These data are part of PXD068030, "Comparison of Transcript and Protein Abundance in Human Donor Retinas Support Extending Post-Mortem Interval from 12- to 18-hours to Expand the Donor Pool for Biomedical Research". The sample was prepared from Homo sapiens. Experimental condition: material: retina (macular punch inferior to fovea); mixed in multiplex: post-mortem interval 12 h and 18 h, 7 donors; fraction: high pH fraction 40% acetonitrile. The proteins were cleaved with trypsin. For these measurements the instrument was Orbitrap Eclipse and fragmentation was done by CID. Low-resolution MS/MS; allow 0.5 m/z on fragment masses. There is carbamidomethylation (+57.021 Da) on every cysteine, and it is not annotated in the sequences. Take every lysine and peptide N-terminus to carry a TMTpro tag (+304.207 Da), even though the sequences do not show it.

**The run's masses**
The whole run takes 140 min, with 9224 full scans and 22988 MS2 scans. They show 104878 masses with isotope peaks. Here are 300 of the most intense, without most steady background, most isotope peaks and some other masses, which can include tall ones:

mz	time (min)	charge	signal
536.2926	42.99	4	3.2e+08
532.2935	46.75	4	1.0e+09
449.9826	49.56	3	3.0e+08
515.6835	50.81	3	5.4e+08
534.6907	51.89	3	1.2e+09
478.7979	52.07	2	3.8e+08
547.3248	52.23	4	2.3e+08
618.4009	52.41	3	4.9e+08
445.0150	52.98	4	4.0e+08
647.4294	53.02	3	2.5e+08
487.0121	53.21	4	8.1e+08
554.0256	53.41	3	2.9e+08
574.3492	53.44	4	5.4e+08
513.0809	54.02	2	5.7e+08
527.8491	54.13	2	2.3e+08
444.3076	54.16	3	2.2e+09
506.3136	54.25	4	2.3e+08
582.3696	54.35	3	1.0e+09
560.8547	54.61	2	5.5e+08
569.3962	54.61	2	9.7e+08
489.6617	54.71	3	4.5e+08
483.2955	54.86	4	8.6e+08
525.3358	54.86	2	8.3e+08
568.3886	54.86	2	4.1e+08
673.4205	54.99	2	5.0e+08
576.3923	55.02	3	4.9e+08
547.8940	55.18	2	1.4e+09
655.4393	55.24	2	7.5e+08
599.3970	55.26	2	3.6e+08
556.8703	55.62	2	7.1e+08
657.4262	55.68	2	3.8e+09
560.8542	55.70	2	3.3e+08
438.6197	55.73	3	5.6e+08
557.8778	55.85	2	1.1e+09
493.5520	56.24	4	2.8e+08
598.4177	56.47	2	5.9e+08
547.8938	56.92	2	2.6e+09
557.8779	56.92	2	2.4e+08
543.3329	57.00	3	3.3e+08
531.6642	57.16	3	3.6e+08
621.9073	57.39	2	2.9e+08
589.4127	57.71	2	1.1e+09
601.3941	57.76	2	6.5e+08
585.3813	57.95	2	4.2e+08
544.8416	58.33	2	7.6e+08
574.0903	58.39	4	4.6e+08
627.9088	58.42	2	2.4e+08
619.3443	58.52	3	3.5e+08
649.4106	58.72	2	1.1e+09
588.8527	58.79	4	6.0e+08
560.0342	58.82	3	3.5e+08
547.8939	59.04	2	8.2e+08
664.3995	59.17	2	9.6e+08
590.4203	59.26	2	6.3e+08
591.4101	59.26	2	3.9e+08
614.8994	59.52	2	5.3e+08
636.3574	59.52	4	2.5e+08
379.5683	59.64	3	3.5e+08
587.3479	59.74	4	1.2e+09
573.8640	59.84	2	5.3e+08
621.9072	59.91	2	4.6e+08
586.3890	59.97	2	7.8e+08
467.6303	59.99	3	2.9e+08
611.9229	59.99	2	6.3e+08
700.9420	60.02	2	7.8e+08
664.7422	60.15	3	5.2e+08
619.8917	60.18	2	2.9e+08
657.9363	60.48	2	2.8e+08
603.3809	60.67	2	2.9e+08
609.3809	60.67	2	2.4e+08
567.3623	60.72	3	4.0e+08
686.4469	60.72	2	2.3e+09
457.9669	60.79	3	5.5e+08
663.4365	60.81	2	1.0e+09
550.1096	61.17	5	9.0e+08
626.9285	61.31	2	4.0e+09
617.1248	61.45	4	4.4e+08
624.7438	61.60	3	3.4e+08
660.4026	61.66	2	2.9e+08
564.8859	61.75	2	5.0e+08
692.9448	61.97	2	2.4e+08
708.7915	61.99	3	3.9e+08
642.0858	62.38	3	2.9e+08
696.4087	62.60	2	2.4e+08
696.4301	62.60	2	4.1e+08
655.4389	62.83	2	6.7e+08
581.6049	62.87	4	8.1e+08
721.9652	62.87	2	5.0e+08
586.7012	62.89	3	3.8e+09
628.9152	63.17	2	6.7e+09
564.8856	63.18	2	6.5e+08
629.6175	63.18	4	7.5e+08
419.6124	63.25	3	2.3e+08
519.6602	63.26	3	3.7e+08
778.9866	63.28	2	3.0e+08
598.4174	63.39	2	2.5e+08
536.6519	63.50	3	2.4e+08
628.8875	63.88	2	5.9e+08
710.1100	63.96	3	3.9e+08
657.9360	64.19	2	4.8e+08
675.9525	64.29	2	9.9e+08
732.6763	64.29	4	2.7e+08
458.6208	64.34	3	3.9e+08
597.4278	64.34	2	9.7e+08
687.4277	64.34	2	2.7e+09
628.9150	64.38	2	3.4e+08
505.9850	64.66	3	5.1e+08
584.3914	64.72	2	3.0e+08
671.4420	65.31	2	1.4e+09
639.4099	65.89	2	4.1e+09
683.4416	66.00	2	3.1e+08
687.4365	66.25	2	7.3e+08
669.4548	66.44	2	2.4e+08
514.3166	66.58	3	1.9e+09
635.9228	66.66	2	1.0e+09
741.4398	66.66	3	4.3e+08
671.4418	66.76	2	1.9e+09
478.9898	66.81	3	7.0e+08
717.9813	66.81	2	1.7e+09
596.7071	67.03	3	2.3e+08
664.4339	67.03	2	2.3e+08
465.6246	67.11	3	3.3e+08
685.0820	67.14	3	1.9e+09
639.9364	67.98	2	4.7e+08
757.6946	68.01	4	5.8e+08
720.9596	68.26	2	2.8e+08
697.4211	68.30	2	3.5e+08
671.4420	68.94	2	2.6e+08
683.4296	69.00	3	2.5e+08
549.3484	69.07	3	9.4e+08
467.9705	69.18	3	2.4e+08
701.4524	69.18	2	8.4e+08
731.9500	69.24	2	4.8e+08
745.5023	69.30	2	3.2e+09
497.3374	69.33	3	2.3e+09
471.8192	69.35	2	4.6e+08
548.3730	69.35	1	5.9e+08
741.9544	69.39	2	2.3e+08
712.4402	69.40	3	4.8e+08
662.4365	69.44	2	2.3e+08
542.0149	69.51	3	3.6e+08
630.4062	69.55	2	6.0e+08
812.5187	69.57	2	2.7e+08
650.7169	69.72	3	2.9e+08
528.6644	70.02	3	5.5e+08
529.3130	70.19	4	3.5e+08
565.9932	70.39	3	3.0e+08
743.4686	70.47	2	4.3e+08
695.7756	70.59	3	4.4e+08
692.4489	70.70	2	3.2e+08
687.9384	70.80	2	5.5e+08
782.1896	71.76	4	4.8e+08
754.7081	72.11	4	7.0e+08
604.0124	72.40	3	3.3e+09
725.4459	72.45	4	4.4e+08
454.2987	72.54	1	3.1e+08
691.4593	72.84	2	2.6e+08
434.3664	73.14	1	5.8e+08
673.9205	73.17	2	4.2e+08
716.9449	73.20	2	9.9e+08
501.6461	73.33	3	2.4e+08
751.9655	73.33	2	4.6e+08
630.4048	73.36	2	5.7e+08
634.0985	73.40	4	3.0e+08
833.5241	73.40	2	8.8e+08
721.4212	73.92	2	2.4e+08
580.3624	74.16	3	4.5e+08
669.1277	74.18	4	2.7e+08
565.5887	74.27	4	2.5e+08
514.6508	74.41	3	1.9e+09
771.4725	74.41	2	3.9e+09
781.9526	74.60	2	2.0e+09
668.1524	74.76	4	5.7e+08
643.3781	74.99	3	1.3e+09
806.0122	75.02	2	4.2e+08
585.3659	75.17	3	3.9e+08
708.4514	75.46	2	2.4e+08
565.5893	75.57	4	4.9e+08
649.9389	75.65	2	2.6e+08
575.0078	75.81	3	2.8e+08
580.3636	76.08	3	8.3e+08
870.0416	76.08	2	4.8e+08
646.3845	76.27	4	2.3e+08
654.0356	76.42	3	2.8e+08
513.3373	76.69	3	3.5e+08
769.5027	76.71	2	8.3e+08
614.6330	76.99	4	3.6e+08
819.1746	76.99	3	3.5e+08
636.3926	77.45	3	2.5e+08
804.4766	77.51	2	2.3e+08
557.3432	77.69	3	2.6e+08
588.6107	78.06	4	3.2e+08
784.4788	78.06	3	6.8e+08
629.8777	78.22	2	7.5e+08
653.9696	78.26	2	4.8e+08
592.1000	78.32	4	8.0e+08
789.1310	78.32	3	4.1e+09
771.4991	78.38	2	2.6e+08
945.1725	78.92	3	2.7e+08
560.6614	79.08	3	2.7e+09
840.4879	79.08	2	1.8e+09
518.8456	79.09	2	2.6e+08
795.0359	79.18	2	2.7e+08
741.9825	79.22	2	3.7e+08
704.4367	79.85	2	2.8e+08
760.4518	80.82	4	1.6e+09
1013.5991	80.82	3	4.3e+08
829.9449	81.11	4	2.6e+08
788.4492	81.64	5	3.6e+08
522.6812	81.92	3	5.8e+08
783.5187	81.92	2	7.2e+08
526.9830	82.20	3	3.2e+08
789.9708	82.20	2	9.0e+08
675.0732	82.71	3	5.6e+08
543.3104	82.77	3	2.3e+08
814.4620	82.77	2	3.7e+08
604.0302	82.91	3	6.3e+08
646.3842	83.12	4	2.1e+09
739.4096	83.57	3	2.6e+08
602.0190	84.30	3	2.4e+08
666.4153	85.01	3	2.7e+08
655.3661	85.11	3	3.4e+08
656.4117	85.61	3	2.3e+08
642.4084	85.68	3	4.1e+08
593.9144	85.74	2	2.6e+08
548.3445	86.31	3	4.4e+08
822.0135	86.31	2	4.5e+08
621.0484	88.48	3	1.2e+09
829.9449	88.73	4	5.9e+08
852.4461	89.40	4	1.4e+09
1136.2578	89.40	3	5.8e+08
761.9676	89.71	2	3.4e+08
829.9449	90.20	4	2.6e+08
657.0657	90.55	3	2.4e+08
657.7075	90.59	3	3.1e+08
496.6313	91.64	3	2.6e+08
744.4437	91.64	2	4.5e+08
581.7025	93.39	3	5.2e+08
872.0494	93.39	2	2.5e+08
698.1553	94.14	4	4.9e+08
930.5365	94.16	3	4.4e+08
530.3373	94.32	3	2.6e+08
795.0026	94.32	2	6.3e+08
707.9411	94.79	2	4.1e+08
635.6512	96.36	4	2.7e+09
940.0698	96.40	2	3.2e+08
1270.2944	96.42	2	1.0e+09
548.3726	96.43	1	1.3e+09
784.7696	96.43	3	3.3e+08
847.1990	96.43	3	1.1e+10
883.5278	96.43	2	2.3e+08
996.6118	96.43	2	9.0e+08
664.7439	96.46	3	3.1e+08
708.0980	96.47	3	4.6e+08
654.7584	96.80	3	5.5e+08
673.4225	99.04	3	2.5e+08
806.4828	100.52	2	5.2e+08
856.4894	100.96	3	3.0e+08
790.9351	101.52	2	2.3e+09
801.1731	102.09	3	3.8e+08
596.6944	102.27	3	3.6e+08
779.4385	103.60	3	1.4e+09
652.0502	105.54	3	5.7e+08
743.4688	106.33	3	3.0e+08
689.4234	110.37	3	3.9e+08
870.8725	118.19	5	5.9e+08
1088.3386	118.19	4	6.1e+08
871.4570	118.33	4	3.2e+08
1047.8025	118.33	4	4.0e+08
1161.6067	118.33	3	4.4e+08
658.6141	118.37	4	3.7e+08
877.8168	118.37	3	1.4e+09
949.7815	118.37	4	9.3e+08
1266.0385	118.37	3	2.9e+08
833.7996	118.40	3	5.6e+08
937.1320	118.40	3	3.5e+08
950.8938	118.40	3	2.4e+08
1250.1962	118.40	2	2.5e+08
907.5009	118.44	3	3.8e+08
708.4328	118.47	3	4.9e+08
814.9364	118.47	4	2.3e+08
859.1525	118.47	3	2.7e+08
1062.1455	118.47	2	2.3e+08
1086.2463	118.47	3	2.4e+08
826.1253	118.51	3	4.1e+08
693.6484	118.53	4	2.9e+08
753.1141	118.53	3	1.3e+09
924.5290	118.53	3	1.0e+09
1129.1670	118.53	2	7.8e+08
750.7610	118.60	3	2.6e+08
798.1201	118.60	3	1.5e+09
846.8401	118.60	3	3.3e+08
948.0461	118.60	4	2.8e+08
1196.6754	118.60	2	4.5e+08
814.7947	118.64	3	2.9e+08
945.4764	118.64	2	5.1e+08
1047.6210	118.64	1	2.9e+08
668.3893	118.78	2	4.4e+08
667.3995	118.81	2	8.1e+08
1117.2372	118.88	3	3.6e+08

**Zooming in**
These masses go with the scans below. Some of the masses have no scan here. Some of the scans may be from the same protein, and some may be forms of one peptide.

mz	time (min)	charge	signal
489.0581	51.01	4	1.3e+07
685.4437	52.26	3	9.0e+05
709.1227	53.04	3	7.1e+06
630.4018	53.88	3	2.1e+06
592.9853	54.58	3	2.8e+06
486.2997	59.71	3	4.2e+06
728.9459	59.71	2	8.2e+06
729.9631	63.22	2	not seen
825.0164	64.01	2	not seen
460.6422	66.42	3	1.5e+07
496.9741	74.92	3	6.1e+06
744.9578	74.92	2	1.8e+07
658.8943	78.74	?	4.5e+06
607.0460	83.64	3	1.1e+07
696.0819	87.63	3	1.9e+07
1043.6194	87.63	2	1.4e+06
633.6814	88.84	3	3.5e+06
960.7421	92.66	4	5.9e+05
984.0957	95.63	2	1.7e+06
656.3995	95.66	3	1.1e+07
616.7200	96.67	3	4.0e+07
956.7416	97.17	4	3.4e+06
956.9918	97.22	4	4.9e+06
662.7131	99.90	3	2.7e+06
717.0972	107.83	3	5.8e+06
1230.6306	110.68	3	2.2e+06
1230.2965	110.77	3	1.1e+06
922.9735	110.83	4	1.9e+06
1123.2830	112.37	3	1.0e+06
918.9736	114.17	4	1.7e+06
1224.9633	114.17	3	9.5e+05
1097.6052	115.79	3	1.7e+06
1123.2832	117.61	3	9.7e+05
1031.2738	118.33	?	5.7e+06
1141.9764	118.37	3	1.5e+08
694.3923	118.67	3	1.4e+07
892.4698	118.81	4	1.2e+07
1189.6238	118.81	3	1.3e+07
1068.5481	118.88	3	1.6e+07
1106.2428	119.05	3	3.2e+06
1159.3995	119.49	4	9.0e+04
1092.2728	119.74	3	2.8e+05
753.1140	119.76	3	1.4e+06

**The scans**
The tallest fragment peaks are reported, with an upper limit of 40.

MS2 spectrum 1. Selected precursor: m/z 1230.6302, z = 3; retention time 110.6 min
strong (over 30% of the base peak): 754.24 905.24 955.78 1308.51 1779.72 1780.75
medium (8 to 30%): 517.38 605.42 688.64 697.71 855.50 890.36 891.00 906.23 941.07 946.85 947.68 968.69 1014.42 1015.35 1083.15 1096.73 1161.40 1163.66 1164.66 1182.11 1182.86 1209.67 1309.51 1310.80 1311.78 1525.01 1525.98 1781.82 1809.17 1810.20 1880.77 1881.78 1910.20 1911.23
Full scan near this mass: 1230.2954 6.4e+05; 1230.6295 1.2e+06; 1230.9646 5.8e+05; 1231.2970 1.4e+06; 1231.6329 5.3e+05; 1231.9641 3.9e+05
Assignment: LVPLQIQLTTLGNLTPSSTVFFCCDM(+15.99)QER picked at isotope +1
Confidence: 90%
From: Isochorismatase domain-containing protein 1 (ISOC1, Q96CN7)
Fragment ions: y7 (1014.42); y8 +F (1161.40); y9 +F (1308.51); y14 (1779.72); y14²⁺ (890.36); y15 +T (1880.77); y15²⁺ (941.07); y18²⁺ +GNL (1083.15); b2 +LV (517.38); b5 +PLQ (855.50); b6 +I (968.69); b7 +Q (1096.73); b8 +L (1209.67); b8²⁺ (605.42); b9 +T (1310.80); b11 +TL (1525.01); b14 +GNL (1809.17); b14²⁺ (905.24); b15 +T (1910.20); b15²⁺ (955.78); b15-H2O²⁺ (946.85); y7+i (1015.35); y9+i (1309.51); b9+i (1311.78); b11+i (1525.98); y14+i (1780.75); b14+i (1810.20); y15+i (1881.78); b15+i (1911.23)

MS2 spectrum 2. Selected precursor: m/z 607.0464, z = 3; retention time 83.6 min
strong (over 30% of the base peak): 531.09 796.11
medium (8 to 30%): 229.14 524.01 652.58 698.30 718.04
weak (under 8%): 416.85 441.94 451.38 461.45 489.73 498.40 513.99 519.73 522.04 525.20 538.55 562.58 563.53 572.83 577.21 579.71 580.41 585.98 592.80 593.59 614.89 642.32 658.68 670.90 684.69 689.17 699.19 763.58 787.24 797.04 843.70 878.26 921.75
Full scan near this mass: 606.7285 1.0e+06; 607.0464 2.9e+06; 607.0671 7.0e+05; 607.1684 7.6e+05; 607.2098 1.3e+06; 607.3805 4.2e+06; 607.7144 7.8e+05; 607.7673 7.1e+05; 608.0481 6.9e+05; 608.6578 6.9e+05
Assignment: HHKNRSK
Confidence: 50%
Fragment ions: y1 +K (451.38); y2 +S (538.55); b4²⁺ (563.53)

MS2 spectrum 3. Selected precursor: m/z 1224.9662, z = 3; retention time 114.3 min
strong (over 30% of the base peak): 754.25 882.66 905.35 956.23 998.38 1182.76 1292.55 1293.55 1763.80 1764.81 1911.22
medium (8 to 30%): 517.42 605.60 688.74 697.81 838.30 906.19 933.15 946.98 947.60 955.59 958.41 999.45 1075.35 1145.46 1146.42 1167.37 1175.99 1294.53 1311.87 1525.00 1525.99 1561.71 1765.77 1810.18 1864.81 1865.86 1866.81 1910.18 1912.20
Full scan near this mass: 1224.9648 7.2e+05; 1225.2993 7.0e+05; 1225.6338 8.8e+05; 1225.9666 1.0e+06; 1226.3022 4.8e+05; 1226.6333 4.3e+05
Assignment: LVPLQIQLTTLGNLTPSSTVFFCCDMQER
Confidence: 90%
From: Isochorismatase domain-containing protein 1 (ISOC1, Q96CN7)
Fragment ions: y6 (838.30); y7 +C (998.38); y8 +F (1145.46); y9 +F (1292.55); y14 (1763.80); y14²⁺ (882.66); y15 +T (1864.81); y15²⁺ (933.15); y18²⁺ +GNL (1075.35); b2 +LV (517.42); b8²⁺ (605.60); b11 +TTL (1525.00); b14²⁺ +GNL (905.35); b15 +T (1910.18); b15²⁺ (955.59); y12-H2O (1561.71); y7+i (999.45); y8+i (1146.42); y9+i (1293.55); b11+i (1525.99); b15+i (1911.22)

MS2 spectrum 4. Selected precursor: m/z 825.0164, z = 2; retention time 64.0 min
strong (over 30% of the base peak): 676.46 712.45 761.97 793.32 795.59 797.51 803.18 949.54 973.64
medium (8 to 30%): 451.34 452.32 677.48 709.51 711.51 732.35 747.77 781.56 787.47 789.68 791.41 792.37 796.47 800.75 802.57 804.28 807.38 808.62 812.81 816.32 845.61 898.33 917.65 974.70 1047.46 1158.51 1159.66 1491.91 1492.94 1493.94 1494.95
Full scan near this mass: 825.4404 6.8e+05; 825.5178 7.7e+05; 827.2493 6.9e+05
Assignment: LNSLLQPQK
Confidence: 98%
From: Autophagy-related protein 2 homolog B (ATG2B, Q96BY7)
Fragment ions: y1 +K (451.34); y3 +PQ (676.46); y5 +LQ (917.65); b4 (732.35); b5 +L (845.61); b6 +Q (973.64); y4-NH3 (787.47); prec-H2O²⁺ (816.32); y3+i (677.48); b6+i (974.70)

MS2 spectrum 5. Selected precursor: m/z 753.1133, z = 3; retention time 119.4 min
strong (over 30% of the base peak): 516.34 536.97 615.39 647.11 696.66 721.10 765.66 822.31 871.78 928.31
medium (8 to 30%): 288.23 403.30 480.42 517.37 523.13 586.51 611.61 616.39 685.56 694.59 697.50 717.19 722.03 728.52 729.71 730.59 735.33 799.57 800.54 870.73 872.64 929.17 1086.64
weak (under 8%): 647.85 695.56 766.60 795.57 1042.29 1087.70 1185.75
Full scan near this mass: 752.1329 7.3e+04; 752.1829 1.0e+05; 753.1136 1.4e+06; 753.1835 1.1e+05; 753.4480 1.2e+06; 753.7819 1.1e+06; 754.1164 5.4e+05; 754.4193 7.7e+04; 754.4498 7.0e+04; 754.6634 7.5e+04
Assignment: LVWQQLVDTAALVIDLR
Confidence: 99%
From: Retinol-binding protein 3 (RBP3, P10745)
Fragment ions: y2 +LR (288.23); y3 +D (403.30); y4 +I (516.34); y5 +V (615.39); y6 +L (728.52); y7 +A (799.57); y10 +DTA (1086.64); y11 +V (1185.75); b5²⁺ (480.42); b6²⁺ +L (536.97); b7²⁺ +V (586.51); b9²⁺ +DT (694.59); b11²⁺ +AA (765.66); b12²⁺ +L (822.31); b13²⁺ +V (871.78); b14²⁺ +I (928.31); b16²⁺ +DL (1042.29); b10-H2O²⁺ (721.10); b9-H2O²⁺ or b3-H2O (685.56); y5+i (616.39); y7+i (800.54); y10+i (1087.70)

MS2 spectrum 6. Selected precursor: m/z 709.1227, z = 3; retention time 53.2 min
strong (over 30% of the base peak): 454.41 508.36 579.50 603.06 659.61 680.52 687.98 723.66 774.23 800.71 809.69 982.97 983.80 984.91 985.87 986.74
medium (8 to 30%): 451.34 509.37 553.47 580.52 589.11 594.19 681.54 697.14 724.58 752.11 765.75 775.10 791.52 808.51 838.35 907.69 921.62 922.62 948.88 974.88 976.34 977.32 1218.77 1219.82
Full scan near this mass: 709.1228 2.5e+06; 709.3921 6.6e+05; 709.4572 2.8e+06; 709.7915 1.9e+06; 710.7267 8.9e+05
Assignment: AKVPTVLQTAGK
Confidence: 99%
From: Retinol-binding protein 3 (RBP3, P10745)
Fragment ions: y1 +K (451.34); y2 +G (508.36); y3 +A (579.50); y4 +T (680.52); y5 +Q (808.51); y6 +L (921.62); y9 +PTV (1218.77); b3 +AKV (907.69); b3²⁺ (454.41); b5²⁺ +PT (553.47); b6²⁺ +V (603.06); b8²⁺ +LQ (723.66); b9²⁺ +T (774.23); b10²⁺ +A (809.69); b11²⁺ +G (838.35); b10-H2O²⁺ (800.71); y10²⁺ or b7²⁺ (659.61); b2-NH3 or y5-NH3 (791.52); y2+i (509.37); y3+i (580.52); y4+i (681.54); y6+i (922.62); y9+i (1219.82)

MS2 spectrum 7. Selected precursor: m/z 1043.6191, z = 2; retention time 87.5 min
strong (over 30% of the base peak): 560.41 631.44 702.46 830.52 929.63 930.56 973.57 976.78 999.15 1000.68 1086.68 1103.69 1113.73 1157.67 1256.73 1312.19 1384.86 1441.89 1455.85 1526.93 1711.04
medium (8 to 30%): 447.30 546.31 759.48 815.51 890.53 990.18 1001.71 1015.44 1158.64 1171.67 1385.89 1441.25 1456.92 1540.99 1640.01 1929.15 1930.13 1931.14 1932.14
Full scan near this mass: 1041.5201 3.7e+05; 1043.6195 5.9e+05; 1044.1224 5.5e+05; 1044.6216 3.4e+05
Assignment: AALAAGAVALGTGLVGVGASR
Confidence: 99%
From: Rod outer segment membrane protein 1 (ROM1, Q03395)
Fragment ions: y6 (546.31); y9 +GLV (815.51); y11 +GT (973.57); y12 +L (1086.68); y13 +A (1157.67); y14 +V (1256.73); y16 +GA (1384.86); y17 +A (1455.85); y18 +A (1526.93); y19 +L (1640.01); y20 +A (1711.04); b2 +AA (447.30); b3 +L (560.41); b4 +A (631.44); b5 +A (702.46); b6 +G (759.48); b7 +A (830.52); b8 +V (929.63); b9 +A (1000.68); b10 +L (1113.73); b14 (1441.89); b15 +V (1540.99); b8+i (930.56); b9+i (1001.71); y13+i (1158.64); y16+i (1385.89); y17+i (1456.92)

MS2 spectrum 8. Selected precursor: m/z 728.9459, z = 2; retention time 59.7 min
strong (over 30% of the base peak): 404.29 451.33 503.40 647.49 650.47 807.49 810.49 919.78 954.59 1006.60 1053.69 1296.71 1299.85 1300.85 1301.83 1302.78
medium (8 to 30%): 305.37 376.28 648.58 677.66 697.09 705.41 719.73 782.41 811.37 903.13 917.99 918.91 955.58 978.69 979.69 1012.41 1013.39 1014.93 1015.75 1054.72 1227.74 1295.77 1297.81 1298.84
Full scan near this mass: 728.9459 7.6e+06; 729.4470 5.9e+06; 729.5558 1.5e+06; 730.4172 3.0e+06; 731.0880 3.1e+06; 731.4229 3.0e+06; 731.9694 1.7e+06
Assignment: VVFCPVK
Confidence: 98%
From: SUMO-activating enzyme subunit 1 (SAE1, Q9UBE0)
Fragment ions: y1 +K (451.33); y3 +PV (647.49); y4 +C (807.49); y5 +F (954.59); y6 +V (1053.69); b1 +V (404.29); b2 +V (503.40); b3 +F (650.47); b4 +C (810.49); b6 +PV (1006.60); a1 (376.28); y3+i (648.58); b4+i (811.37); y5+i (955.58); y6+i (1054.72)

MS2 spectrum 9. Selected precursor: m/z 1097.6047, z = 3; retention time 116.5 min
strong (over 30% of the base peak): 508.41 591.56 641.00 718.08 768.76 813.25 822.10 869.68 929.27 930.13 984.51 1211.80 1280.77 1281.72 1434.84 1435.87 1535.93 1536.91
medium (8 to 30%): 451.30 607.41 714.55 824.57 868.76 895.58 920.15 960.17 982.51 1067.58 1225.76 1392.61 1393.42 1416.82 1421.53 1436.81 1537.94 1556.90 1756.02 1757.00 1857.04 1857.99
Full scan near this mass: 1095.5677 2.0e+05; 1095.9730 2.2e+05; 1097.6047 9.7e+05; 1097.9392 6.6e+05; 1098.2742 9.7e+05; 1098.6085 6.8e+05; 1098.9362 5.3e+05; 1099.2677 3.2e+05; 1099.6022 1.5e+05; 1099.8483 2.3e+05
Assignment: YVWAATAGGVFQSITPIEIDM(+15.99)IVGK
Confidence: 90%
From: Profilin-2 (PFN2, P35080)
Fragment ions: y1 +K (451.30); y2 +G (508.41); y3 +V (607.41); y6 +DM(+15.99)I (982.51); y10 (1434.84); y10²⁺ (718.08); y11 +T (1535.93); y13²⁺ +SI (868.76); b4 (824.57); b5 +A (895.58); b7 +TA (1067.58); b9²⁺ +GG (591.56); b10 +V (1280.77); b10²⁺ (641.00); b11²⁺ +F (714.55); b13²⁺ +QS (822.10); b14 +I (1756.02); b15 +T (1857.04); b15²⁺ (929.27); b23²⁺ (1392.61); y10-H2O (1416.82); b13-H2O²⁺ (813.25); b14-H2O²⁺ (869.68); b15-H2O²⁺ (920.15); b10+i (1281.72); y10+i (1435.87); b14+i (1757.00); b15+i (1857.99)

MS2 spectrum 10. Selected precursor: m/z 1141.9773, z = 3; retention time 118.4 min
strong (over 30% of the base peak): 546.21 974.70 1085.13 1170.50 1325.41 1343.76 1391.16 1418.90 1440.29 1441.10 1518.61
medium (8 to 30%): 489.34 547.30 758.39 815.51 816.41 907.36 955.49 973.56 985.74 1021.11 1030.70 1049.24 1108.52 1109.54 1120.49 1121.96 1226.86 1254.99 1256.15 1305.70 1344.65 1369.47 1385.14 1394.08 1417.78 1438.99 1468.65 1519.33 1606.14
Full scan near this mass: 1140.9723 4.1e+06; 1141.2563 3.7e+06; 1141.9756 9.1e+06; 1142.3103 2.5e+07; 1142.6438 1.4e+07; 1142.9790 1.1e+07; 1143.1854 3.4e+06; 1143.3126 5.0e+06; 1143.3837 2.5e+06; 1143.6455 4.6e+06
Relative to scan 7, this peptide measures about 1337.69 Da heavier. The peaks in common include scan 7's y6, y9 and y11.
Assignment: LAPSCQFPVLPQAALAAGAVALGTGLVGVGASR
Confidence: 90%
From: Rod outer segment membrane protein 1 (ROM1, Q03395)
Fragment ions: y6 (546.21); y8 +LV (758.39); y9 +G (815.51); y11 +GT (973.56); b7 (1108.52); b10 +PVL (1417.78); b18²⁺ (1049.24); b23²⁺ (1254.99); b24²⁺ +T (1305.70); b27²⁺ +GLV (1440.29); y5 or b2 (489.34); y22²⁺ or y11-H2O (955.49); b28²⁺ or y31²⁺ (1468.65); b7+i (1109.54)

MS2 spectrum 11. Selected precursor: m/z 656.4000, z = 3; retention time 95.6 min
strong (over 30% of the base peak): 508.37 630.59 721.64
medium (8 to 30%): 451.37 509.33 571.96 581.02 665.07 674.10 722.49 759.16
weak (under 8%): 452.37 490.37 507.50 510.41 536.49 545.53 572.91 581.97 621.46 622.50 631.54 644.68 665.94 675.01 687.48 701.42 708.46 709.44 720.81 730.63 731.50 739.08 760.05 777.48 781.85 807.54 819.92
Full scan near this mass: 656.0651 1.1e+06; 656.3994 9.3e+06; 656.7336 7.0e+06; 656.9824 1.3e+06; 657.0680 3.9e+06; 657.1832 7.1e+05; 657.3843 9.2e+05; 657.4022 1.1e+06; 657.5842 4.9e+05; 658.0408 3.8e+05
Assignment: ILGVWDTAVSLGK
Confidence: 99%
From: Retroviral-like aspartic protease 1 (ASPRV1, Q53RT3)
Fragment ions: y1 +K (451.37); y2 +G (508.37); y3 +L (621.46); y4 +S (708.46); y5 +V (807.54); b7²⁺ (545.53); b8²⁺ +A (581.02); b9²⁺ +V (630.59); b10²⁺ +S (674.10); b11²⁺ +L (730.63); b12²⁺ +G (759.16); b8-H2O²⁺ (571.96); b10-H2O²⁺ (665.07); b11-H2O²⁺ (721.64); y1+i (452.37); y2+i (509.33); y3+i (622.50); y4+i (709.44)

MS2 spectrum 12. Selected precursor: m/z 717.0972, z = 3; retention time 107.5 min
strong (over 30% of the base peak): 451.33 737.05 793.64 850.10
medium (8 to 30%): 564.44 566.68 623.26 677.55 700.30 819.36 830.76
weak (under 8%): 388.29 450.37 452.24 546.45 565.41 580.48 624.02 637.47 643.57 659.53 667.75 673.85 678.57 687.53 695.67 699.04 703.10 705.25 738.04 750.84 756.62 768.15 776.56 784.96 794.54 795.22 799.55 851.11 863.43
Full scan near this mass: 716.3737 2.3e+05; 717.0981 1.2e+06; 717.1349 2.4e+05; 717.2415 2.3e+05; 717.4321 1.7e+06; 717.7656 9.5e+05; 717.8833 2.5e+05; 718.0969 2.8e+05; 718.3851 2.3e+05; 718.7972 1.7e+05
Assignment: TTSDYFLLQVLLK
Confidence: 90%
From: SUMO-activating enzyme subunit 1 (SAE1, Q9UBE0)
Fragment ions: y1 +K (451.33); y2 +L (564.44); y3 +L (677.55); y4 +V (776.56); b8²⁺ (623.26); b10²⁺ +QV (737.05); b11²⁺ +L (793.64); b12²⁺ +L (850.10); y2-H2O (546.45); y3-H2O (659.53); y1+i (452.24); y2+i (565.41); y3+i (678.57)

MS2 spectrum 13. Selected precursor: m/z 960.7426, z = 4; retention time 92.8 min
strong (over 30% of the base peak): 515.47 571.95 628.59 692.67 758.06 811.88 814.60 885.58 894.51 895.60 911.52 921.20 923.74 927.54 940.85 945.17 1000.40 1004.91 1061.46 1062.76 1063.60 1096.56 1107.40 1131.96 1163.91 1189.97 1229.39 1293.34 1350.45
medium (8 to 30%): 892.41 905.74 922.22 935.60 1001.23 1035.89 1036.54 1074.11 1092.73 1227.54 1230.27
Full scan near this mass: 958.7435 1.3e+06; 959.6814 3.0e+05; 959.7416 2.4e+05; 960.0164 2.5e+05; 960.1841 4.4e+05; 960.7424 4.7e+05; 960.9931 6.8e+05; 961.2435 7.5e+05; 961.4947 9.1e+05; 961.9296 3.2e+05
Assignment: DVMQNHLLQMLCLVAM(+15.99)EKPASTNSDDVR
Confidence: 90%
From: Glucose-6-phosphate 1-dehydrogenase (G6PD, P11413)
Fragment ions: y10 (1061.46); y14²⁺ (921.20); y17²⁺ +CLV (1107.40); y18²⁺ +L (1163.91); y19²⁺ +M (1229.39); y20²⁺ +Q (1293.34); b5 (892.41); b6²⁺ +H (515.47); b7²⁺ +L (571.95); b8²⁺ +L (628.59); b9²⁺ +Q (692.67); b10²⁺ +M (758.06); b11²⁺ +L (814.60); b12²⁺ +C (894.51); b14²⁺ +LV (1000.40); b15²⁺ +A (1036.54); b18³⁺ +M(+15.99)EK (927.54); b26³⁺ (1189.97); a8 (1227.54)

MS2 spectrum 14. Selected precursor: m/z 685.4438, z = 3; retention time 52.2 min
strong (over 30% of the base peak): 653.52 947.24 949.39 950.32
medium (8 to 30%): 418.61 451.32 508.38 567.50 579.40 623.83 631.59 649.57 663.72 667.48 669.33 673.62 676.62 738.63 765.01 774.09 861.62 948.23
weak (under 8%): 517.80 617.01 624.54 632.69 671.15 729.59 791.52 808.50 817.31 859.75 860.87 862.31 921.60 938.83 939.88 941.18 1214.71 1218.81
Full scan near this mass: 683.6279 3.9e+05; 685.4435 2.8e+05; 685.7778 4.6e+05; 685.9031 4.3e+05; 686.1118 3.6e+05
Against scan 6, this peptide measures about 71.04 Da lighter. Recurring here: that scan's y1, y2, y3, y5, y6 and y9. Shifted by that mass, divided by the ion's charge: scan 6's b5²⁺ to 517.80 (b4²⁺ here), b6²⁺ to 567.50 (b5²⁺ here), b9²⁺ to 738.63 (b8²⁺ here), b10²⁺ to 774.09 (b9²⁺ here).
Assignment: KVPTVLQTAGK
Confidence: 99%
From: Retinol-binding protein 3 (RBP3, P10745)
Fragment ions: y1 +K (451.32); y2 +G (508.38); y3 +A (579.40); y5 +QT (808.50); y6 +L (921.60); y9 +PTV (1218.81); b4²⁺ (517.80); b5²⁺ +V (567.50); b6²⁺ +L (623.83); b8²⁺ +QT (738.63); b9²⁺ +A (774.09); y5-NH3 (791.52); b8-H2O²⁺ (729.59); b9-H2O²⁺ (765.01)

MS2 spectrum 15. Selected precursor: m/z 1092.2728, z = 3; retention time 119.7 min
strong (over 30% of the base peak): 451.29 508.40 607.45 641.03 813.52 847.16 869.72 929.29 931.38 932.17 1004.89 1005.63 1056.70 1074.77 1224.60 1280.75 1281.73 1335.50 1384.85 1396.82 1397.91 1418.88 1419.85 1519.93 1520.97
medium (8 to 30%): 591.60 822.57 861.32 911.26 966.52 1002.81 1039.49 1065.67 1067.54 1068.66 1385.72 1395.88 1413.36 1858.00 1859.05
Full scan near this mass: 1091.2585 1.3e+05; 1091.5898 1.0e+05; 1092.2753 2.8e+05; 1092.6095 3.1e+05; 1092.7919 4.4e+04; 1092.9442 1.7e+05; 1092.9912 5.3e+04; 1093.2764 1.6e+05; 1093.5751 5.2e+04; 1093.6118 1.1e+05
Compared with scan 9, the neutral mass is about 16.00 Da lighter. The peaks in common include scan 9's b7, b9²⁺, b10, b10²⁺, b15²⁺, y1, y2 and y3. Shifted by that mass: scan 9's y6 to 966.52, y10 to 1418.88, y11 to 1519.93.
Assignment: YVWAATAGGVFQSITPIEIDMIVGK
Confidence: 90%
From: Profilin-2 (PFN2, P35080)
Fragment ions: y1 +K (451.29); y2 +G (508.40); y3 +V (607.45); y6 +DMI (966.52); y10 (1418.88); y11 +T (1519.93); b7 (1067.54); b9²⁺ +GG (591.60); b10 +V (1280.75); b10²⁺ (641.03); b15²⁺ (929.29); b14-H2O²⁺ (869.72); y10+i (1419.85); y11+i (1520.97)

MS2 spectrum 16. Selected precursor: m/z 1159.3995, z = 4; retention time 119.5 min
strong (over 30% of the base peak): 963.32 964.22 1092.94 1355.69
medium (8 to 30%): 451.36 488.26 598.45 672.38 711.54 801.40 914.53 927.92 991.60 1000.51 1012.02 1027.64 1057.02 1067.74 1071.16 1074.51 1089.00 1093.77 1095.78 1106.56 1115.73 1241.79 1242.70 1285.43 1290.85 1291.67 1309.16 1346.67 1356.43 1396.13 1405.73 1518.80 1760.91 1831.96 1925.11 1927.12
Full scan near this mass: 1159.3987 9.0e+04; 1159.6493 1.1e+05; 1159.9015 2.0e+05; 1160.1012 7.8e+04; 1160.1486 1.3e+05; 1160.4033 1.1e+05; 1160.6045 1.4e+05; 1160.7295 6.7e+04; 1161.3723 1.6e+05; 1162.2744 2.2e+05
Assignment: LLVFHSPGELVVEEAPPPPPAVPSPEELTYLIEALFK picked at isotope +1
Confidence: 90%
From: Retinol-binding protein 3 (RBP3, P10745)
Fragment ions: y1 +K (451.36); y2 +F (598.45); y3 +L (711.54); y15²⁺ (1027.64); y22²⁺ (1355.69); b5 (914.53); b14²⁺ (927.92); b15 +A (1925.11); b15²⁺ (963.32); b16²⁺ +P (1012.02); b22²⁺ (1290.85)

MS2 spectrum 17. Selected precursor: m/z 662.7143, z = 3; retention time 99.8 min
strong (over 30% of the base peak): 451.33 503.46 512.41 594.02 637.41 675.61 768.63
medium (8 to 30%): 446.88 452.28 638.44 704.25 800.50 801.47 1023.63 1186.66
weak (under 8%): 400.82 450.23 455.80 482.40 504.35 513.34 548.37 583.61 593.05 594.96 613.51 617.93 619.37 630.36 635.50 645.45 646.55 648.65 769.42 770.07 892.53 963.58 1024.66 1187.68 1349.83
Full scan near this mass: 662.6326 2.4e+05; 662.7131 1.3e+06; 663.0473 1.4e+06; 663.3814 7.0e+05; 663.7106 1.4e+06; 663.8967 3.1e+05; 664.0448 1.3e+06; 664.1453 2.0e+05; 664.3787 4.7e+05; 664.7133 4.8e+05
Assignment: DLIYTLYYWK
Confidence: 99%
From: Tissue factor (F3, P13726)
Fragment ions: y1 +K (451.33); y2 +W (637.41); y3 +Y (800.50); y3²⁺ (400.82); y4 +Y (963.58); y4²⁺ (482.40); b3 +DLI (646.55); b5²⁺ +YT (455.80); b6 +L (1023.63); b6²⁺ (512.41); b7 +Y (1186.66); b7²⁺ (594.02); b8 +Y (1349.83); b8²⁺ (675.61); b9²⁺ +W (768.63); y2-H2O (619.37); b5-H2O (892.53); b5-H2O²⁺ (446.88); b6-H2O²⁺ (503.46); y1+i (452.28); y2+i (638.44); y3+i (801.47); b6+i (1024.66); b7+i (1187.68)

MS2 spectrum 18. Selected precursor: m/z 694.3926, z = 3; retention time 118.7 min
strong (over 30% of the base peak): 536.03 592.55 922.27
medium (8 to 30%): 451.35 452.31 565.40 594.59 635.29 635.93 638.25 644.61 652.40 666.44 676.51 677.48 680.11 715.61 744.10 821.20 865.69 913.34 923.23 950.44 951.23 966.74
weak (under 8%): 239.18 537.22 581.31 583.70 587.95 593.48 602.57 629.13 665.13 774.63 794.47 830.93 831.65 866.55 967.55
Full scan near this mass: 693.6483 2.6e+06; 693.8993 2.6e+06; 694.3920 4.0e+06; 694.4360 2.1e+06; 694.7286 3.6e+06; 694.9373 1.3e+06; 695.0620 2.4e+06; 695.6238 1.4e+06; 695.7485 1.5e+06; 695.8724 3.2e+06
Assignment: VEWIAAVTIAAGTAAIGY
Confidence: 60%
From: CDGSH iron-sulfur domain-containing protein 1 (CISD1, Q9NZ45), if the peptide is right
Fragment ions: y2 +GY (239.18); y7 (652.40); b5²⁺ (452.31); b9²⁺ (644.61); b10²⁺ +A (680.11); b11²⁺ +A (715.61); b12²⁺ +G (744.10); b15²⁺ +TAA (865.69); b16²⁺ +I (922.27); b17²⁺ +G (950.44); b14-H2O²⁺ (821.20); b9-H2O²⁺ or y7-NH3 (635.29)

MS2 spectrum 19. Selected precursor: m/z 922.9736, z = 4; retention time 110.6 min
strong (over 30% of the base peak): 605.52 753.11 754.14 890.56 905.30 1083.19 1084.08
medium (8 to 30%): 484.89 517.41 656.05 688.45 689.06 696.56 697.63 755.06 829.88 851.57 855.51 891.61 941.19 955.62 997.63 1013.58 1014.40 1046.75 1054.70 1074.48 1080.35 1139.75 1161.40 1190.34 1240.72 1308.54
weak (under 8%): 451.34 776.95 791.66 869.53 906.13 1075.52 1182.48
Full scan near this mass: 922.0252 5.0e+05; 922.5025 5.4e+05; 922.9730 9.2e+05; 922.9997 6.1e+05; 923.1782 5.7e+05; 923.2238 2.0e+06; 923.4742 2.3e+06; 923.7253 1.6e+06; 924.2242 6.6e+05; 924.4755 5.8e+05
Against scan 3, the neutral mass is about 15.99 Da heavier. Shared peaks include scan 3's b2, b8²⁺, b14²⁺ and b15²⁺. Moved by the same mass, divided by the ion's charge: scan 3's y8 to 1161.40, y9 to 1308.54, y14²⁺ to 890.56, y15²⁺ to 941.19, y18²⁺ to 1083.19.
Assignment: LVPLQIQLTTLGNLTPSSTVFFCCDM(+15.99)QER
Confidence: 99%
From: Isochorismatase domain-containing protein 1 (ISOC1, Q96CN7)
Fragment ions: y8 (1161.40); y9 +F (1308.54); y14²⁺ (890.56); y15²⁺ +T (941.19); y16²⁺ +L (997.63); y17²⁺ +N (1054.70); y18²⁺ +G (1083.19); y19²⁺ +L (1139.75); y20²⁺ +T (1190.34); y21²⁺ +T (1240.72); b2 +LV (517.41); b5 +PLQ (855.51); b6²⁺ +I (484.89); b8²⁺ +QL (605.52); b9²⁺ +T (656.05); b12²⁺ +TLG (791.66); b14²⁺ +NL (905.30); b15²⁺ +T (955.62); b20-H2O²⁺ (1182.48)

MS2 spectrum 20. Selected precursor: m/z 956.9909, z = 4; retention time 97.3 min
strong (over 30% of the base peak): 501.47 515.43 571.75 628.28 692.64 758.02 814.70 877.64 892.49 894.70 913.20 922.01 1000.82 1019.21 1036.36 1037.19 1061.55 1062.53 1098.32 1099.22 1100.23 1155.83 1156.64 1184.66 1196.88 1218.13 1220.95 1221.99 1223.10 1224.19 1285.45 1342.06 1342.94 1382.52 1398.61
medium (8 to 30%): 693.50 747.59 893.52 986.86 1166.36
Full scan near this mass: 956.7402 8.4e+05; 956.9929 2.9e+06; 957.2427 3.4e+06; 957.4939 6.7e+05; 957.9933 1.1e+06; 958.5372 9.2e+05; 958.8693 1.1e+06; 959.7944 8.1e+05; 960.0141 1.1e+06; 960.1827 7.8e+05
Assignment: DVMQNHLLQMLCLVAMEKPASTNSDDVR picked at isotope +1
Confidence: 55%
Other candidates: DVMQNHLLQ(+0.98)MLCLVAMEKPASTNSDDVR, 25%
From: Glucose-6-phosphate 1-dehydrogenase (G6PD, P11413)
Fragment ions for the first candidate: y10 (1061.55); y11²⁺ +K (747.59); y13²⁺ +ME (877.64); y14²⁺ +A (913.20); y16²⁺ +LV (1019.21); y18²⁺ +LC (1155.83); y19²⁺ +M (1220.95); y20²⁺ +Q (1285.45); y21²⁺ +L (1342.06); y22²⁺ +L (1398.61); b5 (892.49); b6²⁺ +H (515.43); b7²⁺ +L (571.75); b8²⁺ +L (628.28); b9²⁺ +Q (692.64); b10²⁺ +M (758.02); b14²⁺ (1000.82); b15²⁺ +A (1036.36); b17²⁺ +ME (1166.36); b18²⁺ +K (1382.52); b18³⁺ (922.01); y19³⁺ or b11²⁺ (814.70); y10+i (1062.53)

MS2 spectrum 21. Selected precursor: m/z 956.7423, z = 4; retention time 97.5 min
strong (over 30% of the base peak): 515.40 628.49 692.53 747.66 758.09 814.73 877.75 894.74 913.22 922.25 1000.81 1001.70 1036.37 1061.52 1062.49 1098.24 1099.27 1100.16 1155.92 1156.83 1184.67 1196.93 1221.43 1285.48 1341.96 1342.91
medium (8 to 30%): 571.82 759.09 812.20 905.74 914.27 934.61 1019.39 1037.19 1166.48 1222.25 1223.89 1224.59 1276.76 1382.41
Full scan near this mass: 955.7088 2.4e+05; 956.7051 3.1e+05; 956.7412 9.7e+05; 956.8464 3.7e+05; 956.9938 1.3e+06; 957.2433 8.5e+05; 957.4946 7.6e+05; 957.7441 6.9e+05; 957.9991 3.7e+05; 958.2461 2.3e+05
Relative to scan 13, this peptide measures about 16.00 Da lighter. Shared peaks include scan 13's b6²⁺, b7²⁺, b8²⁺, b9²⁺, b10²⁺, b14²⁺, b15²⁺ and y10. Moved by the same mass, divided by the ion's charge: scan 13's y14²⁺ to 913.22, y17²⁺ to 1099.27, y18²⁺ to 1155.92, y19²⁺ to 1221.43, y20²⁺ to 1285.48.
Assignment: DVMQNHLLQMLCLVAMEKPASTNSDDVR
Confidence: 90%
From: Glucose-6-phosphate 1-dehydrogenase (G6PD, P11413)
Fragment ions: y10 (1061.52); y11²⁺ +K (747.66); y12²⁺ +E (812.20); y14²⁺ +AM (913.22); y16²⁺ +LV (1019.39); y17²⁺ +C (1099.27); y18²⁺ +L (1155.92); y19²⁺ +M (1221.43); y20²⁺ +Q (1285.48); y21²⁺ +L (1341.96); b6²⁺ (515.40); b7²⁺ +L (571.82); b8²⁺ +L (628.49); b9²⁺ +Q (692.53); b10²⁺ +M (758.09); b14²⁺ (1000.81); b15²⁺ +A (1036.37); b17²⁺ +ME (1166.48); b18²⁺ +K (1382.41); b11²⁺ or y19³⁺ (814.73); y10+i (1062.49)

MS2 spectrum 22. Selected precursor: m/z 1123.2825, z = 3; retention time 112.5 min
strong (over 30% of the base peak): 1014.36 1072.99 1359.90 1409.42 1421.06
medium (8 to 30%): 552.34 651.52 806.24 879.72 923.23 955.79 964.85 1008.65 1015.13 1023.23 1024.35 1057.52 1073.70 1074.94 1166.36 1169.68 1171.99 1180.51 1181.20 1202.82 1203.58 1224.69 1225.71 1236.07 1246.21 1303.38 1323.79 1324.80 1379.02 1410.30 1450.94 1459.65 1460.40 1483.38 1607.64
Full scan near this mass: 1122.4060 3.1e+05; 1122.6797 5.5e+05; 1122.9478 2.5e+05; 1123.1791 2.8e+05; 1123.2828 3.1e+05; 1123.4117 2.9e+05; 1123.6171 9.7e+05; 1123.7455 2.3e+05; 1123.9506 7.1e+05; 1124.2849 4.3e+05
Assignment: VPTLLQHLASMDFSTVVSEEDLVTK
Confidence: 90%
From: Retinol-binding protein 3 (RBP3, P10745)
Fragment ions: y2 +TK (552.34); y3 +V (651.52); y6 +EDL (1008.65); y8 +SE (1224.69); y9 +V (1323.79); b16²⁺ (1023.23); b17²⁺ +V (1072.99); b19²⁺ +SE (1180.51); b24²⁺ (1459.65); b16-H2O²⁺ (1014.36); y12²⁺ or b12²⁺ (806.24); b14²⁺ or y22³⁺ (923.23); y8+i (1225.71); y9+i (1324.80)

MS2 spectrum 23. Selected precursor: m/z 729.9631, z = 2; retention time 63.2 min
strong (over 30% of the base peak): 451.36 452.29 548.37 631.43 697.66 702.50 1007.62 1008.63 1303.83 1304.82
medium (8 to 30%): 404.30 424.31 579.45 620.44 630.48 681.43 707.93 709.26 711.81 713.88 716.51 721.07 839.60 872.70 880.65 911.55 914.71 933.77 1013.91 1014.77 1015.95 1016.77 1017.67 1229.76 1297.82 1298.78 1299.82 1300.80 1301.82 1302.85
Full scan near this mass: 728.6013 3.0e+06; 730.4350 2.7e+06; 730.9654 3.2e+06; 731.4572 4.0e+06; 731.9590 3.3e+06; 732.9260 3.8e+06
Assignment: unassigned

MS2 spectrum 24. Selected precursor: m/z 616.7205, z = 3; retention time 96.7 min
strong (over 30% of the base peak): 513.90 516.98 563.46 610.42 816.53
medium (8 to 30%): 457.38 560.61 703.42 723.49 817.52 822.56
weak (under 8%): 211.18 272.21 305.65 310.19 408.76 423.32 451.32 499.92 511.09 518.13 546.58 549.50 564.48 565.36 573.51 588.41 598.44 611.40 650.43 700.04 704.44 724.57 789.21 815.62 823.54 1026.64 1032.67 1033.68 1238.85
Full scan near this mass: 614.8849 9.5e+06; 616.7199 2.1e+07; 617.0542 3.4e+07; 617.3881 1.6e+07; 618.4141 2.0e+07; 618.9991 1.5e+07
Assignment: MAPVLPLVLPLQPR
Confidence: 90%
From: Rod outer segment membrane protein 1 (ROM1, Q03395)
Fragment ions: y2 +PR (272.21); y5 +PLQ (610.42); y6 +L (723.49); y7 +V (822.56); y9 +PL (1032.67); y9²⁺ (516.98); y10²⁺ +L (573.51); b4 (703.42); b5 +L (816.53); b5²⁺ (408.76); b6²⁺ +P (457.38); b7 +L (1026.64); b7²⁺ (513.90); b8²⁺ +V (563.46); b9 +L (1238.85); b12²⁺ +PLQ (789.21); y5+i (611.40); b4+i (704.44); y6+i (724.57); b5+i (817.52); y7+i (823.54); y9+i (1033.68)

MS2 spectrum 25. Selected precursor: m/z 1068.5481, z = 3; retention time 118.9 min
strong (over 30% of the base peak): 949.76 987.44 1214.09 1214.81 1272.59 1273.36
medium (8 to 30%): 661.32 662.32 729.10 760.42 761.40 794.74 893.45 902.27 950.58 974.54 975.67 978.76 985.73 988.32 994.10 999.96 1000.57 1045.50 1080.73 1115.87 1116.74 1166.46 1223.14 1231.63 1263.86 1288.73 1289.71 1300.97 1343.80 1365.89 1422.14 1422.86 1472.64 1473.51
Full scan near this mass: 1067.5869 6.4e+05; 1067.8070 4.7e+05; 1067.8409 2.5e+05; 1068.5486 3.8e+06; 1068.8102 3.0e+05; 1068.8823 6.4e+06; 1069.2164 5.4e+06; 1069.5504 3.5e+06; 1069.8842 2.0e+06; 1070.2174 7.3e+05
Assignment: TATAAEEFAFLMQSLGWATLVGEITAGN
Confidence: 90%
From: Retinol-binding protein 3 (RBP3, P10745)
Fragment ions: y7 (661.32); y8 +V (760.42); y10 +TL (974.54); y11 +A (1045.50); y12 +W (1231.63); y13 +G (1288.73); b10 (1343.80); b14²⁺ (902.27); b16²⁺ +LG (987.44); b18²⁺ +WA (1115.87); b19²⁺ +T (1166.46); b21²⁺ +LV (1272.59); b22²⁺ +G (1300.97); b24²⁺ +EI (1422.14); b25²⁺ +T (1472.64); b15-H2O²⁺ (949.76); y7+i (662.32); y8+i (761.40)

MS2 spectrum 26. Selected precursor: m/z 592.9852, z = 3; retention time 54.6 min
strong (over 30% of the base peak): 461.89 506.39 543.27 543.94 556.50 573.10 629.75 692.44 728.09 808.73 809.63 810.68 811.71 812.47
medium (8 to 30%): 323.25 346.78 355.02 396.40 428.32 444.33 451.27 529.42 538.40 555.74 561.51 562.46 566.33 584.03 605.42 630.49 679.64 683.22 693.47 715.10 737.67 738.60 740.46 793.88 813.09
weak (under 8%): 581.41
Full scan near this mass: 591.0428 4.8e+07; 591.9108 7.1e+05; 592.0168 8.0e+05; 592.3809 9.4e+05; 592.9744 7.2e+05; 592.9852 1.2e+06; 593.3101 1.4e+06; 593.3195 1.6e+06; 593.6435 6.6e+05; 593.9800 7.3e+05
Assignment: YHWMYPGSK
Confidence: 98%
From: Isoform 3 of Neuronal membrane glycoprotein M6-b (GPM6B, Q13491-3) (or a close relative)
Fragment ions: y1 +K (451.27); y2 +S (538.40); y4 +PG (692.44); y4²⁺ (346.78); y5²⁺ +Y (428.32); b2 +YH (605.42); b3²⁺ +W (396.40); b4²⁺ +M (461.89); b5²⁺ +Y (543.27); y4+i (693.47)

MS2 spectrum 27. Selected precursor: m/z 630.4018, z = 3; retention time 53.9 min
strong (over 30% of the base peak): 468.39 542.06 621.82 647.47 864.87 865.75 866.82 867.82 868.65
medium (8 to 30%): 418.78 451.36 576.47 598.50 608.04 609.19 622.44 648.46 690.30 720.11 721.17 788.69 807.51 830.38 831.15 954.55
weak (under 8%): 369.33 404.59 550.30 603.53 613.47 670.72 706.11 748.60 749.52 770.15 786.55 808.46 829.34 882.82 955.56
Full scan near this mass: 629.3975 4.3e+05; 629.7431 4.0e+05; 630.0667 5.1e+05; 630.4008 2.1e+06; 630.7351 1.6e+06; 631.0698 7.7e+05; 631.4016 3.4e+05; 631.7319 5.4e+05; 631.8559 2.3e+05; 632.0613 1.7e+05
Relative to scan 8, this peptide measures about 432.31 Da heavier. The peaks in common include scan 8's y1, y3, y4 and y5.
Assignment: KVVFCPVK
Confidence: 99%
From: SUMO-activating enzyme subunit 1 (SAE1, Q9UBE0)
Fragment ions: y1 +K (451.36); y2 +V (550.30); y3 +P (647.47); y4 +C (807.51); y4²⁺ (404.59); y5 +F (954.55); b1²⁺ +K (369.33); b2²⁺ +V (418.78); b3²⁺ +V (468.39); b4²⁺ +F (542.06); b5²⁺ +C (621.82); b6²⁺ +P (670.72); b7²⁺ +V (720.11); y3+i (648.46); y4+i (808.46); y5+i (955.56)

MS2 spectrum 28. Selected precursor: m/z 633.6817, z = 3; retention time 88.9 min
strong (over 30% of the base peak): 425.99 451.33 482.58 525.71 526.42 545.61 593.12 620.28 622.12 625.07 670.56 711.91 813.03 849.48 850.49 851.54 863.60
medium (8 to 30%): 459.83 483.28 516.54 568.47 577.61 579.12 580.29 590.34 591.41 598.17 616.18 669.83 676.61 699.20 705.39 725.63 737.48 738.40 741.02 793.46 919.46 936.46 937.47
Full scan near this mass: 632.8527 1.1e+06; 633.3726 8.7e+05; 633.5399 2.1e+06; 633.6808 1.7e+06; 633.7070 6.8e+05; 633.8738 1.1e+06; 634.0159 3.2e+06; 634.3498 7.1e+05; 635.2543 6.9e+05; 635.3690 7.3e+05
Assignment: VFWLLSGSDSQVTR
Confidence: 90%
From: Threonine synthase-like 2 (THNSL2, Q86YJ6)
Fragment ions: y5 (590.34); y6 +D (705.39); y8 +GS (849.48); y9 +S (936.46); y10²⁺ +L (525.71); b3 +VFW (737.48); b4 +L (850.49); b8²⁺ (598.17); b10²⁺ +DS (699.20); b4+i (851.54)

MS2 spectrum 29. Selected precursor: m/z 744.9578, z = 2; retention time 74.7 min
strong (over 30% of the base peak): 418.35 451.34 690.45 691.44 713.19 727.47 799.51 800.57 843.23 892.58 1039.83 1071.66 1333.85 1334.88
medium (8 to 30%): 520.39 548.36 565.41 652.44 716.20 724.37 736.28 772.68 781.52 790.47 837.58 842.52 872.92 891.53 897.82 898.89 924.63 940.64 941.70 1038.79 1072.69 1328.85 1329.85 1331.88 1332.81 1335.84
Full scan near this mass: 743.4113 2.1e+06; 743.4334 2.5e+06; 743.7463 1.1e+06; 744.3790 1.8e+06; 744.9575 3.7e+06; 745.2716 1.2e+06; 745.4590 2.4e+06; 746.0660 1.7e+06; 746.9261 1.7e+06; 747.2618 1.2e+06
Assignment: LFSFPAAK
Confidence: 99%
From: Inverted formin-2 (INF2, Q27J81)
Fragment ions: y1 +K (451.34); y4 +PAA (690.45); y5 +F (837.58); y6 +S (924.63); y7 +F (1071.66); b1 +L (418.35); b2 +F (565.41); b3 +S (652.44); b4 +F (799.51); b2-NH3 (548.36); b4-H2O (781.52); prec-H2O²⁺ (736.28); y4+i (691.44); b4+i (800.57); y7+i (1072.69)

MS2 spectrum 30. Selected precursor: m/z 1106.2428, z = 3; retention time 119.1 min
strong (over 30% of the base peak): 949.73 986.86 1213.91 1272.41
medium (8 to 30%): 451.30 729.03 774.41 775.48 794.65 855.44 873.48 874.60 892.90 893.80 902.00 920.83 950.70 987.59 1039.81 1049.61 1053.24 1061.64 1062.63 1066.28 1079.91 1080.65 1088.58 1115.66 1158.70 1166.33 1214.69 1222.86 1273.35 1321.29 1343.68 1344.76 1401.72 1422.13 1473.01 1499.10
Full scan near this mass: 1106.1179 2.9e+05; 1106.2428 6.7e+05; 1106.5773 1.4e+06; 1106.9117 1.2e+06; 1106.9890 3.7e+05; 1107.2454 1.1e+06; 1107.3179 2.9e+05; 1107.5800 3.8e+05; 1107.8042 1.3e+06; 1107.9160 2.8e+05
Relative to scan 25, the neutral mass is about 113.08 Da heavier. Shared peaks include scan 25's b10, b14²⁺, b18²⁺, b19²⁺, b21²⁺ and b24²⁺. Shifted by that mass: scan 25's y7 to 774.41 (y8 here), y8 to 873.48 (y9 here), y11 to 1158.70 (y12 here), y12 to 1344.76 (y13 here), y13 to 1401.72 (y14 here).
Assignment: TATAAEEFAFLMQSLGWATLVGEITAGNL
Confidence: 90%
From: Retinol-binding protein 3 (RBP3, P10745)
Fragment ions: y8 (774.41); y9 +V (873.48); y12 +ATL (1158.70); y13 +W (1344.76); y14 +G (1401.72); b10 (1343.68); b11²⁺ +L (729.03); b14²⁺ +MQS (902.00); b16²⁺ +LG (986.86); b17²⁺ +W (1079.91); b18²⁺ +A (1115.66); b19²⁺ +T (1166.33); b20²⁺ +L (1222.86); b21²⁺ +V (1272.41); b24²⁺ +GEI (1422.13); y9-H2O (855.44); b15-H2O²⁺ (949.73); b20-H2O²⁺ (1213.91); y8+i (775.48); y9+i (874.60)

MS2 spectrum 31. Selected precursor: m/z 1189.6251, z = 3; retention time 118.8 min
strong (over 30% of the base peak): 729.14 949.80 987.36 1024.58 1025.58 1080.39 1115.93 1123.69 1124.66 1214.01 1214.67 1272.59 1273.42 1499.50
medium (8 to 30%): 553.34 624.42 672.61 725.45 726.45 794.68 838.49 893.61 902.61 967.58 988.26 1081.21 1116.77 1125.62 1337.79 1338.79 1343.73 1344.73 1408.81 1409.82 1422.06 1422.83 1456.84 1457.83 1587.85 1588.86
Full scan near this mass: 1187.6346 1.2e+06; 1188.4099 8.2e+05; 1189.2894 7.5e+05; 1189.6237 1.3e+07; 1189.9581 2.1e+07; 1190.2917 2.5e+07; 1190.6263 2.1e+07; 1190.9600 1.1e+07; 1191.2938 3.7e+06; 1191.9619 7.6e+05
Relative to scan 30, the neutral mass is about 250.15 Da heavier. Shared peaks include scan 30's b10, b11²⁺, b16²⁺, b17²⁺, b18²⁺, b21²⁺ and b24²⁺. Moved by the same mass: scan 30's y8 to 1024.58 (y10 here), y9 to 1123.69 (y11 here), y12 to 1408.81 (y14 here).
Assignment: TATAAEEFAFLMQSLGWATLVGEITAGNLLH
Confidence: 90%
From: Retinol-binding protein 3 (RBP3, P10745)
Fragment ions: y5 (553.34); y6 +A (624.42); y7 +T (725.45); y8 +I (838.49); y9 +E (967.58); y10 +G (1024.58); y11 +V (1123.69); y13 +TL (1337.79); y14 +A (1408.81); b10 (1343.73); b10²⁺ (672.61); b11 +L (1456.84); b11²⁺ (729.14); b12 +M (1587.85); b12²⁺ (794.68); b16²⁺ (987.36); b17²⁺ +W (1080.39); b18²⁺ +A (1115.93); b21²⁺ +TLV (1272.59); b24²⁺ +GEI (1422.06); b15-H2O²⁺ (949.80); y7+i (726.45); y10+i (1025.58); y11+i (1124.66); y13+i (1338.79); b10+i (1344.73); y14+i (1409.82); b11+i (1457.83); b12+i (1588.86)

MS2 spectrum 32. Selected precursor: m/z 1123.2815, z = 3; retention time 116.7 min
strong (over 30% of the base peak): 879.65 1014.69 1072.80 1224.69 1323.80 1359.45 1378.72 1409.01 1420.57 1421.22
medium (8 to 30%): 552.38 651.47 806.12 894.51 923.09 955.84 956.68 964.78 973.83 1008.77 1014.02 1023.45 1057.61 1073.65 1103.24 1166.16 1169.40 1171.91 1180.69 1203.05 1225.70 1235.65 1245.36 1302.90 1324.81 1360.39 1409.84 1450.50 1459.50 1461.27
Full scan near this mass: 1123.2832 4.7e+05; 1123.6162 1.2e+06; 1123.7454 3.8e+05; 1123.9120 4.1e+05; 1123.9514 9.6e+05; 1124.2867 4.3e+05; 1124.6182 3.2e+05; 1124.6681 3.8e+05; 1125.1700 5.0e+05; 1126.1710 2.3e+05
The same precursor as scan 22, but 4 min later. Recurring here: that scan's b17²⁺, b19²⁺, b24²⁺, y2, y3, y6, y8 and y9.
Assignment: VPTLLQHLASMDFSTVVSEEDLVTK
Confidence: 99%
From: Retinol-binding protein 3 (RBP3, P10745)
Fragment ions: y2 +TK (552.38); y3 +V (651.47); y6 +EDL (1008.77); y8 +SE (1224.69); y9 +V (1323.80); b15²⁺ (973.83); b16²⁺ +V (1023.45); b17²⁺ +V (1072.80); b19²⁺ +SE (1180.69); b20²⁺ +E (1245.36); b21²⁺ +D (1302.90); b22²⁺ +L (1359.45); b23²⁺ +V (1409.01); b24²⁺ +T (1459.50); b15-H2O²⁺ (964.78); b19-H2O²⁺ (1171.91); b24-H2O²⁺ (1450.50); y12²⁺ or b12²⁺ (806.12); b14²⁺ or y22³⁺ (923.09); y8+i (1225.70); y9+i (1324.81)

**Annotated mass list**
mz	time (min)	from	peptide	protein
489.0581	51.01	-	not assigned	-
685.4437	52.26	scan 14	KVPTVLQTAGK	RBP3
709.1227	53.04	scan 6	AKVPTVLQTAGK	RBP3
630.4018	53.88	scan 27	KVVFCPVK	SAE1
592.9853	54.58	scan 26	YHWMYPGSK	GPM6B (or a close relative)
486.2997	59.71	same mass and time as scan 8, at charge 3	VVFCPVK	SAE1
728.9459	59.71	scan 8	VVFCPVK	SAE1
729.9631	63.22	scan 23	not assigned	-
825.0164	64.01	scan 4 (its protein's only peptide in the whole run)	LNSLLQPQK	ATG2B (rests on one peptide)
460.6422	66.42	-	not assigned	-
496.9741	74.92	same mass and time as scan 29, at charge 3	LFSFPAAK	INF2
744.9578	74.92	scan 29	LFSFPAAK	INF2
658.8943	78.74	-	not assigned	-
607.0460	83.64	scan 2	HHKNRSK (uncertain)	-
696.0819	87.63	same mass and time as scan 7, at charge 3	AALAAGAVALGTGLVGVGASR	ROM1
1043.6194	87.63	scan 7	AALAAGAVALGTGLVGVGASR	ROM1
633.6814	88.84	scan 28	VFWLLSGSDSQVTR	THNSL2
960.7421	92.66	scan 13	DVMQNHLLQMLCLVAM(+15.99)EKPASTNSDDVR	G6PD
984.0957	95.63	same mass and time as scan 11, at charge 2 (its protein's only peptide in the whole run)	ILGVWDTAVSLGK	ASPRV1 (rests on one peptide)
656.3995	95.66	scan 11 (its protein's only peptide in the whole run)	ILGVWDTAVSLGK	ASPRV1 (rests on one peptide)
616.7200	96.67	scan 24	MAPVLPLVLPLQPR	ROM1
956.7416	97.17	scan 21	DVMQNHLLQMLCLVAMEKPASTNSDDVR	G6PD
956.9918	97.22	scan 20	DVMQNHLLQMLCLVAMEKPASTNSDDVR picked at isotope +1 (modification uncertain)	G6PD
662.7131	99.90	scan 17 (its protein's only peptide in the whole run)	DLIYTLYYWK	F3 (rests on one peptide)
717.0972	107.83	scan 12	TTSDYFLLQVLLK	SAE1
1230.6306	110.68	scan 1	LVPLQIQLTTLGNLTPSSTVFFCCDM(+15.99)QER picked at isotope +1	ISOC1
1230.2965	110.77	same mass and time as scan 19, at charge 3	LVPLQIQLTTLGNLTPSSTVFFCCDM(+15.99)QER	ISOC1
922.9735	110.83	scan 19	LVPLQIQLTTLGNLTPSSTVFFCCDM(+15.99)QER	ISOC1
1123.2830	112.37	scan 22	VPTLLQHLASMDFSTVVSEEDLVTK	RBP3
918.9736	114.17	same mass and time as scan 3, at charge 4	LVPLQIQLTTLGNLTPSSTVFFCCDMQER	ISOC1
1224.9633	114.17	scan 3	LVPLQIQLTTLGNLTPSSTVFFCCDMQER	ISOC1
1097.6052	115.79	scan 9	YVWAATAGGVFQSITPIEIDM(+15.99)IVGK	PFN2
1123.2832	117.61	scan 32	VPTLLQHLASMDFSTVVSEEDLVTK	RBP3
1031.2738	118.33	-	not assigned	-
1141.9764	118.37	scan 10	LAPSCQFPVLPQAALAAGAVALGTGLVGVGASR	ROM1
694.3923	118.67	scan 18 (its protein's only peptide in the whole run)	VEWIAAVTIAAGTAAIGY (uncertain)	CISD1, if the peptide is right (rests on one peptide)
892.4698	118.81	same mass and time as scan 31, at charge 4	TATAAEEFAFLMQSLGWATLVGEITAGNLLH	RBP3
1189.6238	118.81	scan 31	TATAAEEFAFLMQSLGWATLVGEITAGNLLH	RBP3
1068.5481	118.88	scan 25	TATAAEEFAFLMQSLGWATLVGEITAGN	RBP3
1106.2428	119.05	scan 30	TATAAEEFAFLMQSLGWATLVGEITAGNL	RBP3
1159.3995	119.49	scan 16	LLVFHSPGELVVEEAPPPPPAVPSPEELTYLIEALFK picked at isotope +1	RBP3
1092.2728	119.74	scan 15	YVWAATAGGVFQSITPIEIDMIVGK	PFN2
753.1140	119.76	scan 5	LVWQQLVDTAALVIDLR	RBP3

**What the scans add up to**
- Scans 5, 6, 14, 16, 22, 25, 30, 31 and 32: 8 peptides of Retinol-binding protein 3 (RBP3, P10745). These scans cover residues 347-371, 545-575, 699-735, 767-783 and 935-946 of its 1247 residues.
- Scans 7, 10 and 24: 3 peptides of Rod outer segment membrane protein 1 (ROM1, Q03395). These scans cover residues 1-14 and 53-85 of its 351 residues.
- Scans 8, 12 and 27: 3 peptides of SUMO-activating enzyme subunit 1 (SAE1, Q9UBE0). These scans cover residues 210-217 and 236-248 of its 346 residues.